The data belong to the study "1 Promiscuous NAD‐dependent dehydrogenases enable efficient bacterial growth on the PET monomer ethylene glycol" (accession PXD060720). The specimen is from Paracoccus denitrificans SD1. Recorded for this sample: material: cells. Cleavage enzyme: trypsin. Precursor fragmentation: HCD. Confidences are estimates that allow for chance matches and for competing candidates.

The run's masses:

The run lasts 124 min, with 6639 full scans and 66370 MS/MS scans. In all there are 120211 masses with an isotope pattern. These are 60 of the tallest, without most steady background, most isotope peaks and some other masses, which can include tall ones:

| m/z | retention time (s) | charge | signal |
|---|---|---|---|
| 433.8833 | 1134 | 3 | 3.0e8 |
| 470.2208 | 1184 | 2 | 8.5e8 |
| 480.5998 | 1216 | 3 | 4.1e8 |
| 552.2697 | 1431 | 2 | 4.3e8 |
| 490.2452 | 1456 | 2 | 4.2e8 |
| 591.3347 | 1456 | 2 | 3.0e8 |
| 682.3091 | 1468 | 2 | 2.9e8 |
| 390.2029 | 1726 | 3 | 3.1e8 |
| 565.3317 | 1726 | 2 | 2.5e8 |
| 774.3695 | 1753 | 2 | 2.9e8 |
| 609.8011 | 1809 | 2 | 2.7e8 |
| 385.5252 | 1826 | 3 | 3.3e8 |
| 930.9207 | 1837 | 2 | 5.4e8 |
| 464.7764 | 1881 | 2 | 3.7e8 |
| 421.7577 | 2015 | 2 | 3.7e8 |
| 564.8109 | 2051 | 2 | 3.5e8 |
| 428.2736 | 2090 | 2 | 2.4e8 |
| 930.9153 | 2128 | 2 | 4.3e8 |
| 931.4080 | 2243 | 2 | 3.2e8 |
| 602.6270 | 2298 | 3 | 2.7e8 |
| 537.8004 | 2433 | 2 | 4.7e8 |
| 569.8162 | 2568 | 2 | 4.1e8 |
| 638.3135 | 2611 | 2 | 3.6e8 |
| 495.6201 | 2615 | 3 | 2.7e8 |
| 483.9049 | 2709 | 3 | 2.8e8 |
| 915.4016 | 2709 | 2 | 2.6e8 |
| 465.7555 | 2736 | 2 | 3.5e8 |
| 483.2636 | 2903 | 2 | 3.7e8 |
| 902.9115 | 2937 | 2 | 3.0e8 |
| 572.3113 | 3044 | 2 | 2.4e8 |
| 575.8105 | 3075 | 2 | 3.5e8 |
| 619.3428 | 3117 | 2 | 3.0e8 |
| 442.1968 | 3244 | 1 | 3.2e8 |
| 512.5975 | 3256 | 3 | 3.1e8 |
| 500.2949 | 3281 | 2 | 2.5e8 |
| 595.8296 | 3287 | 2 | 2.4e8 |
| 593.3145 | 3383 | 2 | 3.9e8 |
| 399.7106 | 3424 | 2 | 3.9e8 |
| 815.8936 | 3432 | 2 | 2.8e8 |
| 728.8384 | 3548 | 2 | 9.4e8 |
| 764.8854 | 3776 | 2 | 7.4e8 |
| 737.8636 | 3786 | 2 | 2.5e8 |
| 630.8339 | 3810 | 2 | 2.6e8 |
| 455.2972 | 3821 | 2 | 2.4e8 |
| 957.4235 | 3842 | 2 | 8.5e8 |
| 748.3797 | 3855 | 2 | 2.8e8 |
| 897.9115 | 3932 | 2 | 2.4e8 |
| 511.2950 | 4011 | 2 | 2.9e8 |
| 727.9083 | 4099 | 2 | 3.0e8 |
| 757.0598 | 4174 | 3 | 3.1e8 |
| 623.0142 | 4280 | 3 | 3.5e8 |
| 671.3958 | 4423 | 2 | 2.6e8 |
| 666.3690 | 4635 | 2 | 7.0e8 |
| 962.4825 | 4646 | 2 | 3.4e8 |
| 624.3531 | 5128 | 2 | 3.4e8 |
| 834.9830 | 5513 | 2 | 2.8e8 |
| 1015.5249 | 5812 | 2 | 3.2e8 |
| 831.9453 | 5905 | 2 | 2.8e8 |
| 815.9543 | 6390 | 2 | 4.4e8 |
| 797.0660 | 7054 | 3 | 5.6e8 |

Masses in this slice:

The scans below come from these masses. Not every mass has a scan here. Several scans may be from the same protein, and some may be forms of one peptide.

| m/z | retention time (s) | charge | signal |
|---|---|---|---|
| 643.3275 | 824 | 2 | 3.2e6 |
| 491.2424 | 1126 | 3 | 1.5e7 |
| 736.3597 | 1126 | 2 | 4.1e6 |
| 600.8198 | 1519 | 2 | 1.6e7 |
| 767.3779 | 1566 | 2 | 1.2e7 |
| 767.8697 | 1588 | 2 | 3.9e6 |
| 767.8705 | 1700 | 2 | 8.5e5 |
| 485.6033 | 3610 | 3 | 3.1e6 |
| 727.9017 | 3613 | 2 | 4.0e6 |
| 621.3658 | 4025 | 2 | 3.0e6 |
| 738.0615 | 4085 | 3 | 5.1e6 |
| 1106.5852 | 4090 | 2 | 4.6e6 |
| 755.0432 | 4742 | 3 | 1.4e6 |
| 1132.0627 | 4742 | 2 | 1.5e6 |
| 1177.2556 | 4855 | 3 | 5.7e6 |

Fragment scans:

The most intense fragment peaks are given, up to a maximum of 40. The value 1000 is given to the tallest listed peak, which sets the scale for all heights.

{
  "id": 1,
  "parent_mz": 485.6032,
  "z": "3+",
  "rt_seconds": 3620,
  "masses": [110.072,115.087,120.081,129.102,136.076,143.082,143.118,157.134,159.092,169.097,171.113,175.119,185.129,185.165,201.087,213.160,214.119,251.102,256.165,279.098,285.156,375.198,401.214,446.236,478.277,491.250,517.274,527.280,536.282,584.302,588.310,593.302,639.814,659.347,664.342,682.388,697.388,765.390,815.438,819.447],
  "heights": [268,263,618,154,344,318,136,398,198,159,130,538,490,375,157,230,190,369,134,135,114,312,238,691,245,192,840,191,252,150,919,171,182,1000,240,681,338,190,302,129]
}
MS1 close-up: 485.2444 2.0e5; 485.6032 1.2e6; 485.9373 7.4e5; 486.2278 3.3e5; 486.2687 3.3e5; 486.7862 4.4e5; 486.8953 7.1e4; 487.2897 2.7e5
Explained peaks: 175.119 = y1+, 375.198 = y3+, 446.236 = y4+, 517.274 = y5+, 588.310 = y6+, 659.347 = y7+, 815.438 = y9+, 185.129 = b2+, 256.165 = b3+, 527.280 = b6+, 697.388 = b8+, 157.134 = a2+, 115.087 = int(AA-CO), 143.082 = int(AA), 143.118 = int(LG-CO), 171.113 = int(LG), 201.087 = int(AE), 214.119 = int(AAA), 285.156 = int(AAAA)
Match: LAAAAELGVAAAAAER
Confidence: firm, 99%
Likely interfering peptide: DYAENVTADFGVR, charge 3, m/z 486.23; its peaks: 279.098 = b2+, 478.277 = y4+, 593.302 = y5+, 664.342 = y6+, 765.390 = y7+

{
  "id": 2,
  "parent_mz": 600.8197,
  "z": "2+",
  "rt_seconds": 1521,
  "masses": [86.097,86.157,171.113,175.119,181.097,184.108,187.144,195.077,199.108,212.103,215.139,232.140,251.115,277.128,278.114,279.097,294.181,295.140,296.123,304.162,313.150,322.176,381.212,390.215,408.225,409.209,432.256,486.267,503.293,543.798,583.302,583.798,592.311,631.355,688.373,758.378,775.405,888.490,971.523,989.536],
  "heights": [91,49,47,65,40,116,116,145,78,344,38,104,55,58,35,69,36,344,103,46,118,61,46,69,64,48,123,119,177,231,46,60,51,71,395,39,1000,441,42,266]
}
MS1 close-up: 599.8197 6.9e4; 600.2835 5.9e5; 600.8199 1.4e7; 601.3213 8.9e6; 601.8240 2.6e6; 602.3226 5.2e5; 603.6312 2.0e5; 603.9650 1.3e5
Explained peaks: 175.119 = y1+, 232.140 = y2+, 432.256 = y4+, 503.293 = y5+, 631.355 = y6+, 688.373 = y7+, 775.405 = y8+, 888.490 = y9+, 989.536 = y10+, 543.798 = y11++, 212.103 = b2+, 313.150 = b3+, 486.267 = y5-NH3+, 758.378 = y8-NH3+, 971.523 = y10-H2O+, 195.077 = b2-NH3+, 295.140 = b3-H2O+, 296.123 = b3-NH3+, 408.225 = b4-H2O+, 409.209 = b4-NH3+, 184.108 = a2+, 592.311 = p-NH3++, 171.113 = int(IG), 181.097 = int(PT-H2O), 187.144 = int(TL-CO), 199.108 = int(PT), 215.139 = int(TL), 86.097 = imm L/I
Match: NPTLSGQASIGR
Confidence: firm, 99%

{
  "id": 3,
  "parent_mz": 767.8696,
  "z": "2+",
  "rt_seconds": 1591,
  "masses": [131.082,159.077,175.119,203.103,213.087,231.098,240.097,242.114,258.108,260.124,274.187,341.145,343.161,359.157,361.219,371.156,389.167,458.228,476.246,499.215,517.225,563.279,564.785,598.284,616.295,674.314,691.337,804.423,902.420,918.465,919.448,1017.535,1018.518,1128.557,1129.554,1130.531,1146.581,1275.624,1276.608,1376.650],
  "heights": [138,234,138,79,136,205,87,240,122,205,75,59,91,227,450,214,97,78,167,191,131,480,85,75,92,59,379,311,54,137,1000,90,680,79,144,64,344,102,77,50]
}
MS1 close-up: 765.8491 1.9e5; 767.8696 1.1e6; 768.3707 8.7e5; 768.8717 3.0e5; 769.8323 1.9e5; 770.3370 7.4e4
Explained peaks: 175.119 = y1+, 274.187 = y2+, 361.219 = y3+, 476.246 = y4+, 563.279 = y5+, 691.337 = y6+, 804.423 = y7+, 919.448 = y8+, 1018.518 = y9+, 1146.581 = y10+, 1275.624 = y11+, 159.077 = b2+, 260.124 = b3+, 389.167 = b4+, 517.225 = b5+, 616.295 = b6+, 674.314 = y6-NH3+, 902.420 = y8-NH3+, 1128.557 = y10-H2O+, 1129.554 = y10-NH3+, 564.785 = y10-H2O++, 242.114 = b3-H2O+, 371.156 = b4-H2O+, 499.215 = b5-H2O+, 598.284 = b6-H2O+, 131.082 = a2+, 203.103 = int(TE-CO), 213.087 = int(TE-H2O), 231.098 = int(TE), 240.097 = int(EQ-H2O), 258.108 = int(EQ), 341.145 = int(TEQ-H2O), 343.161 = int(QVD), 359.157 = int(TEQ), 458.228 = int(TEQV)
Match: SATEQVDLQSN[+0.9840]SVR
Confidence: firm, 99%

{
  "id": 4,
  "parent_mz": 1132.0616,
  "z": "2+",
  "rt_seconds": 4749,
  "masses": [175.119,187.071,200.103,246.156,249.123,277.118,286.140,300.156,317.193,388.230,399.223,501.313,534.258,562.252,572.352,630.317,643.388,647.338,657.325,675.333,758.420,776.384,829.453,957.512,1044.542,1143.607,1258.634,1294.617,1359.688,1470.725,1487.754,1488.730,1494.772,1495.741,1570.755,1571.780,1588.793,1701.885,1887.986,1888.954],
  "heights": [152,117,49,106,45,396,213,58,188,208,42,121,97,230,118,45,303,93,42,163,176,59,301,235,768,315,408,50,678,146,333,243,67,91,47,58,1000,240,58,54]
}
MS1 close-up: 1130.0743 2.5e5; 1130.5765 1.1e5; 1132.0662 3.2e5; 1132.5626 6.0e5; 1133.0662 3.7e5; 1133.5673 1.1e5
Explained peaks: 175.119 = y1+, 246.156 = y2+, 317.193 = y3+, 388.230 = y4+, 501.313 = y5+, 572.352 = y6+, 643.388 = y7+, 758.420 = y8+, 829.453 = y9+, 957.512 = y10+, 1044.542 = y11+, 1143.607 = y12+, 1258.634 = y13+, 1359.688 = y14+, 1487.754 = y15+, 1588.793 = y16+, 1701.885 = y17+, 277.118 = b2+, 562.252 = b5+, 675.333 = b6+, 776.384 = b7+, 1470.725 = y15-NH3+, 1571.780 = y16-NH3+, 657.325 = b6-H2O+, 249.123 = a2+, 534.258 = a5+, 647.338 = a6+, 187.071 = int(GE), 200.103 = int(QA), 286.140 = int(EVG), 300.156 = int(GEI), 399.223 = int(VGEI)
Match: FEVGEITQTDVSQADAALAAAR
Confidence: firm, 99%

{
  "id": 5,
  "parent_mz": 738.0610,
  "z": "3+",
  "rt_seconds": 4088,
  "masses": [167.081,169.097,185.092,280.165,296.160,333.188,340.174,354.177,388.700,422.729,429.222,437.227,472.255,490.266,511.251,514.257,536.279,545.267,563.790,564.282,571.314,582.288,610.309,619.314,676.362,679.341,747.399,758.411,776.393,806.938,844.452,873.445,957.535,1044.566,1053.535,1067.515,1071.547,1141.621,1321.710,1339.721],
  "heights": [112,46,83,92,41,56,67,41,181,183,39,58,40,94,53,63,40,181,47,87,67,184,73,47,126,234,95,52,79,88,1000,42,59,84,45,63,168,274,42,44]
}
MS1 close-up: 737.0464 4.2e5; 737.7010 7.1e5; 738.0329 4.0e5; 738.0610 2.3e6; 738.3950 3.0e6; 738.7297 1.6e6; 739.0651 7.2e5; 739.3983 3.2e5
Explained peaks: 676.362 = y6+, 747.399 = y7+, 844.452 = y8+, 422.729 = y8++, 957.535 = y9+, 1044.566 = y10+, 1141.621 = y11+, 571.314 = y11++, 1339.721 = y13+, 169.097 = b2+, 354.177 = b4+, 582.288 = b6+, 679.341 = b7+, 776.393 = b8+, 873.445 = b9+, 1071.547 = b11+, 1321.710 = y13-H2O+, 758.411 = y15-H2O++, 806.938 = y16-H2O++, 564.282 = b6-H2O+, 1053.535 = b11-H2O+, 167.081 = int(PS-H2O), 185.092 = int(PS), 296.160 = int(PPT), 490.266 = int(PPPPT), 511.251 = int(PGQLD)
Match: APGQLDPPPPTPSLPASLETAR
Confidence: good, 90%
Alternative assignments: PAGQLDPPPPTPSLPASLETAR, speculative, 5%
Two adjacent residues could be the other way round.

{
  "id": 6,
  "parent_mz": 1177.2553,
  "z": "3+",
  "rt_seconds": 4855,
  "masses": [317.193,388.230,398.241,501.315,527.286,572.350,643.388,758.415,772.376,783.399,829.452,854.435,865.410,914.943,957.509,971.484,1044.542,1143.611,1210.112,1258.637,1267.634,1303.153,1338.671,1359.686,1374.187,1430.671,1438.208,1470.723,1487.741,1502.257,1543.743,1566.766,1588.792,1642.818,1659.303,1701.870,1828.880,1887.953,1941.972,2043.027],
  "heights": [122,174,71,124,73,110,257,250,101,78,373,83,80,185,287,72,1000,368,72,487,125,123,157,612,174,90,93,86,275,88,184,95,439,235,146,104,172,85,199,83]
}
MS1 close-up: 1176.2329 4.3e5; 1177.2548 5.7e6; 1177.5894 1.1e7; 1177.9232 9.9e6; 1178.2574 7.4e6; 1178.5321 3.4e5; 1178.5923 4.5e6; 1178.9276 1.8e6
Relative to scan 4, the neutral mass is about 1266.64 Da heavier. Recurring here: scan 4's y10+, y11+, y12+, y13+, y14+, y15+, y16+ and y17+. Moved by the same mass: that scan's b2+ to 1543.743 (b14+ here), b5+ to 1828.880 (b17+ here), b6+ to 1941.972 (b18+ here), b7+ to 2043.027 (b19+ here).
Explained peaks: 317.193 = y3+, 388.230 = y4+, 501.315 = y5+, 572.350 = y6+, 643.388 = y7+, 758.415 = y8+, 829.452 = y9+, 957.509 = y10+, 1044.542 = y11+, 1143.611 = y12+, 1258.637 = y13+, 1359.686 = y14+, 1487.741 = y15+, 1588.792 = y16+, 1701.870 = y17+, 1887.953 = y19+, 1210.112 = y23++, 1303.153 = y25++, 1338.671 = y26++, 1374.187 = y27++, 1438.208 = y28++, 1566.766 = y30++, 1659.303 = y32++, 398.241 = b4+, 527.286 = b5+, 783.399 = b7+, 854.435 = b8+, 1267.634 = b12+, 1543.743 = b14+, 772.376 = b14++, 1642.818 = b15+, 1828.880 = b17+, 914.943 = b17++, 1941.972 = b18+, 971.484 = b18++, 2043.027 = b19+, 1470.723 = y15-NH3+
Match: VIGQEQQAAADRFEVGEITQTDVSQADAALAAAR
Confidence: firm, 99%

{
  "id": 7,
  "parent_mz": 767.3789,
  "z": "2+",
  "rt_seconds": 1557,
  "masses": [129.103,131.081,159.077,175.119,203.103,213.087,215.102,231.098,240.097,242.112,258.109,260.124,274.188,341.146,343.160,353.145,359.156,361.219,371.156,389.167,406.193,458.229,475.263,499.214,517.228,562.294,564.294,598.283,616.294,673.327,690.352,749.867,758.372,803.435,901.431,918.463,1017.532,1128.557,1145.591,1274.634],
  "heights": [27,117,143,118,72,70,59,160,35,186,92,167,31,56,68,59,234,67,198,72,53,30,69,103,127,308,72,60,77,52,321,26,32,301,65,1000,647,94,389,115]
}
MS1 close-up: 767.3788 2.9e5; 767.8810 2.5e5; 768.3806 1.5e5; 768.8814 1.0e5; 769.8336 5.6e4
Relative to scan 3, the neutral mass is about 0.98 Da lighter. Recurring here: scan 3's b2+, b3+, b4+, b5+, b6+, y1+, y2+ and y3+. Moved by the same mass: that scan's y4+ to 475.263, y5+ to 562.294, y6+ to 690.352, y7+ to 803.435, y8+ to 918.463.
Explained peaks: 175.119 = y1+, 274.188 = y2+, 361.219 = y3+, 475.263 = y4+, 562.294 = y5+, 690.352 = y6+, 803.435 = y7+, 918.463 = y8+, 1017.532 = y9+, 1145.591 = y10+, 1274.634 = y11+, 159.077 = b2+, 260.124 = b3+, 389.167 = b4+, 517.228 = b5+, 616.294 = b6+, 673.327 = y6-NH3+, 901.431 = y8-NH3+, 1128.557 = y10-NH3+, 564.294 = y10-H2O++, 242.112 = b3-H2O+, 371.156 = b4-H2O+, 499.214 = b5-H2O+, 598.283 = b6-H2O+, 131.081 = a2+, 758.372 = p-H2O++, 203.103 = int(TE-CO), 213.087 = int(TE-H2O), 215.102 = int(VD), 231.098 = int(TE), 240.097 = int(EQ-H2O), 258.109 = int(EQ), 341.146 = int(TEQ-H2O), 343.160 = int(QVD), 359.156 = int(TEQ)
Match: SATEQVDLQSNSVR
Confidence: firm, 99%

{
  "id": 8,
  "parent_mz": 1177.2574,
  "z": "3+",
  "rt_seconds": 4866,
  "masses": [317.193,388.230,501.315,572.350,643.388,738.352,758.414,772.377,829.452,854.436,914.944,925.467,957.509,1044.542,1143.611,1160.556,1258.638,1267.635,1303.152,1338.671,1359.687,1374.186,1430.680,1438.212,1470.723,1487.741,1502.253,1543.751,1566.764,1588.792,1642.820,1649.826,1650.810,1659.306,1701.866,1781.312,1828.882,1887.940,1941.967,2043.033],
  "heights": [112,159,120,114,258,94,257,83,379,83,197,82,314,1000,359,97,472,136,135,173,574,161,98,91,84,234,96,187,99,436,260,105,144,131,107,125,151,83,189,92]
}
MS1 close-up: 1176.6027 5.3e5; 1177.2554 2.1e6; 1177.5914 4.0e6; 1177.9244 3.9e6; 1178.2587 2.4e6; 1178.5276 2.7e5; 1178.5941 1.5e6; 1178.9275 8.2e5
The same precursor as scan 6 and at about the same time. Recurring here: scan 6's y17+, y19+, y25++, y26++, y27++, y28++, y30++ and y32++.
Explained peaks: 317.193 = y3+, 388.230 = y4+, 501.315 = y5+, 572.350 = y6+, 643.388 = y7+, 758.414 = y8+, 829.452 = y9+, 957.509 = y10+, 1044.542 = y11+, 1143.611 = y12+, 1258.638 = y13+, 1359.687 = y14+, 1487.741 = y15+, 1588.792 = y16+, 1701.866 = y17+, 1887.940 = y19+, 1303.152 = y25++, 1338.671 = y26++, 1374.186 = y27++, 1438.212 = y28++, 1502.253 = y29++, 1566.764 = y30++, 1659.306 = y32++, 854.436 = b8+, 925.467 = b9+, 1267.635 = b12+, 1543.751 = b14+, 772.377 = b14++, 1642.820 = b15+, 1828.882 = b17+, 914.944 = b17++, 1941.967 = b18+, 1470.723 = y15-NH3+
Match: VIGQEQQAAADRFEVGEITQTDVSQADAALAAAR
Confidence: firm, 99%

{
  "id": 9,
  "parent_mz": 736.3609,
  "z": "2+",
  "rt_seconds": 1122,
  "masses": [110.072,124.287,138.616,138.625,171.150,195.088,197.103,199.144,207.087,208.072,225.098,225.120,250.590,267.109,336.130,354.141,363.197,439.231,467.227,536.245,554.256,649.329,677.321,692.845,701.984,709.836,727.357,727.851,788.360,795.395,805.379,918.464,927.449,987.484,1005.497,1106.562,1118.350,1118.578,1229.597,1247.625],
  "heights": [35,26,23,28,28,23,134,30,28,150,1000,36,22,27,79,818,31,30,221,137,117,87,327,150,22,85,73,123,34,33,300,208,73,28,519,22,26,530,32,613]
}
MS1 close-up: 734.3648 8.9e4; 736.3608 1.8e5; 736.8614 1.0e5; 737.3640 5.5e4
Explained peaks: 363.197 = y3+, 677.321 = y6+, 805.379 = y7+, 918.464 = y8+, 1005.497 = y9+, 1118.578 = y10+, 1247.625 = y11+, 692.845 = y12++, 225.098 = b2+, 354.141 = b3+, 467.227 = b4+, 554.256 = b5+, 795.395 = b7+, 788.360 = y7-NH3+, 987.484 = y9-H2O+, 207.087 = b2-H2O+, 336.130 = b3-H2O+, 536.245 = b5-H2O+, 649.329 = b6-H2O+, 197.103 = a2+, 439.231 = a4+, 727.357 = p-H2O++, 727.851 = p-NH3++, 267.109 = int(HE), 110.072 = imm H
Match: SHELSIQGQESTR
Confidence: firm, 99%

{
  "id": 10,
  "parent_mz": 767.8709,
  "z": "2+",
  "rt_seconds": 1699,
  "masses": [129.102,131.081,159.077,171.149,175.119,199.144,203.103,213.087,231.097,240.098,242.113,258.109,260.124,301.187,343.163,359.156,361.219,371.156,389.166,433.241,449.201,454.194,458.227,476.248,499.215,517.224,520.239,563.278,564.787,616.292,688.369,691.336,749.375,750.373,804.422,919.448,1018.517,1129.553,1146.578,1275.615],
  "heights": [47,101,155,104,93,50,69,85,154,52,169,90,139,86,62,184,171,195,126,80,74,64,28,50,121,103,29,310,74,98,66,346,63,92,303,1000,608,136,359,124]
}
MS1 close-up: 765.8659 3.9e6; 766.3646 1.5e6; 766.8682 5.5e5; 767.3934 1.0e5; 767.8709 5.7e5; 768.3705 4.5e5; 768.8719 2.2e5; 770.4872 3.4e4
Same precursor as scan 3, but 2 min later. Recurring here: scan 3's y4+, y5+, y6+, y7+, y8+, y9+, y10+ and y11+.
Explained peaks: 175.119 = y1+, 361.219 = y3+, 476.248 = y4+, 563.278 = y5+, 691.336 = y6+, 804.422 = y7+, 919.448 = y8+, 1018.517 = y9+, 1146.578 = y10+, 1275.615 = y11+, 159.077 = b2+, 260.124 = b3+, 389.166 = b4+, 517.224 = b5+, 616.292 = b6+, 1129.553 = y10-NH3+, 564.787 = y10-H2O++, 242.113 = b3-H2O+, 371.156 = b4-H2O+, 499.215 = b5-H2O+, 131.081 = a2+, 203.103 = int(TE-CO), 213.087 = int(TE-H2O), 231.097 = int(TE), 240.098 = int(EQ-H2O), 258.109 = int(EQ), 343.163 = int(QVD), 359.156 = int(TEQ), 458.227 = int(TEQV)
Match: SATEQVDLQSN[+0.9840]SVR
Confidence: firm, 99%

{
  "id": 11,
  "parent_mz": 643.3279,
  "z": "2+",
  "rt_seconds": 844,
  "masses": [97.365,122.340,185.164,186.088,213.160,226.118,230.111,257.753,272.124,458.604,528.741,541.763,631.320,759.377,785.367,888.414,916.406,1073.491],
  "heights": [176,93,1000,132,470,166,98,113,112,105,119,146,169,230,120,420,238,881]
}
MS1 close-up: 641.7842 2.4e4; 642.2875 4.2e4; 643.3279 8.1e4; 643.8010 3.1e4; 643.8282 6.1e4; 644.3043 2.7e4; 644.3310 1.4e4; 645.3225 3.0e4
Explained peaks: 631.320 = y6+, 759.377 = y7+, 888.414 = y8+, 1073.491 = y10+, 213.160 = b2+, 528.741 = y10-NH3++, 185.164 = a2+, 186.088 = int(GQ)
Match: VIGQEQQAAADR
Confidence: good, 90%

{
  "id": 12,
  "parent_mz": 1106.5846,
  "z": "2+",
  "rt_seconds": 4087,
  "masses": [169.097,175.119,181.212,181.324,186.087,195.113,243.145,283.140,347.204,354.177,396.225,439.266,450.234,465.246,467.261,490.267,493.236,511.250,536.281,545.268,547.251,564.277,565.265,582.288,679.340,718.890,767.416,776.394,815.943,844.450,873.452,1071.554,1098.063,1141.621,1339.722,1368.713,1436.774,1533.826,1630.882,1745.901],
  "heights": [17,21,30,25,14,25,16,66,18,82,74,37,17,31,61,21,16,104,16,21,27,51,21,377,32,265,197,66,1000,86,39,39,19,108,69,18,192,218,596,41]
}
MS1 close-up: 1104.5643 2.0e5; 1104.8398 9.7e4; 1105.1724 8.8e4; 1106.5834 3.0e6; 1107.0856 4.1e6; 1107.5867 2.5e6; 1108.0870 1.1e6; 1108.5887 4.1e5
Same neutral mass as scan 5, in a different charge state and at about the same time. Shared peaks include that scan's b6+, b7+, b8+, b9+, b11+, y8+, y11+ and y13+.
Explained peaks: 175.119 = y1+, 347.204 = y3+, 844.450 = y8+, 1141.621 = y11+, 1339.722 = y13+, 1436.774 = y14+, 718.890 = y14++, 1533.826 = y15+, 767.416 = y15++, 1630.882 = y16+, 815.943 = y16++, 1745.901 = y17+, 169.097 = b2+, 354.177 = b4+, 467.261 = b5+, 582.288 = b6+, 679.340 = b7+, 776.394 = b8+, 873.452 = b9+, 1071.554 = b11+, 1368.713 = b14+, 450.234 = b5-NH3+, 564.277 = b6-H2O+, 565.265 = b6-NH3+, 439.266 = a5+, 1098.063 = p-NH3++, 186.087 = int(GQ), 195.113 = int(PP), 283.140 = int(PGQ), 396.225 = int(PGQL), 490.267 = int(PPPPT), 511.250 = int(PGQLD)
Match: APGQLDPPPPTPSLPASLETAR
Confidence: firm, 98%

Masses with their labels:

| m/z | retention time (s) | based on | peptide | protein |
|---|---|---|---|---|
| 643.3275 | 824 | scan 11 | VIGQEQQAAADR | Type I secretion outer membrane protein, TolC family (A1B5L7) |
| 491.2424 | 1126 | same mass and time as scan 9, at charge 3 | SHELSIQGQESTR | Type I secretion outer membrane protein, TolC family (A1B5L7) |
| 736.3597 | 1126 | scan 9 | SHELSIQGQESTR | Type I secretion outer membrane protein, TolC family (A1B5L7) |
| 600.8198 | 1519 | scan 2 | NPTLSGQASIGR | Type I secretion outer membrane protein, TolC family (A1B5L7) |
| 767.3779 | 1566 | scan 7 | SATEQVDLQSNSVR | Type I secretion outer membrane protein, TolC family (A1B5L7) |
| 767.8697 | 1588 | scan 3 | SATEQVDLQSN[+0.9840]SVR | Type I secretion outer membrane protein, TolC family (A1B5L7) |
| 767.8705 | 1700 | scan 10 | SATEQVDLQSN[+0.9840]SVR | Type I secretion outer membrane protein, TolC family (A1B5L7) |
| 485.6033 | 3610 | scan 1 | LAAAAELGVAAAAAER | Type I secretion outer membrane protein, TolC family (A1B5L7) |
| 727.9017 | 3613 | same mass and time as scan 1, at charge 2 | LAAAAELGVAAAAAER | Type I secretion outer membrane protein, TolC family (A1B5L7) |
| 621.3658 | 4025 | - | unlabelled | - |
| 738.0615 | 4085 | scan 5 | APGQLDPPPPTPSLPASLETAR | Type I secretion outer membrane protein, TolC family (A1B5L7) |
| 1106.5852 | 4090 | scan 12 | APGQLDPPPPTPSLPASLETAR | Type I secretion outer membrane protein, TolC family (A1B5L7) |
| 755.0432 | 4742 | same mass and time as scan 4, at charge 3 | FEVGEITQTDVSQADAALAAAR | Type I secretion outer membrane protein, TolC family (A1B5L7) |
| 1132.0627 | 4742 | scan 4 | FEVGEITQTDVSQADAALAAAR | Type I secretion outer membrane protein, TolC family (A1B5L7) |
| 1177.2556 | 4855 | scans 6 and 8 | VIGQEQQAAADRFEVGEITQTDVSQADAALAAAR | Type I secretion outer membrane protein, TolC family (A1B5L7) |

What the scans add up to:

- Scans 1, 2, 3, 4, 5, 6, 7, 8, 9, 10, 11 and 12: 8 peptides of Type I secretion outer membrane protein, TolC family (Pden_2727, A1B5L7). These scans cover residues 144-191, 215-236 and 252-292 of its 464 residues.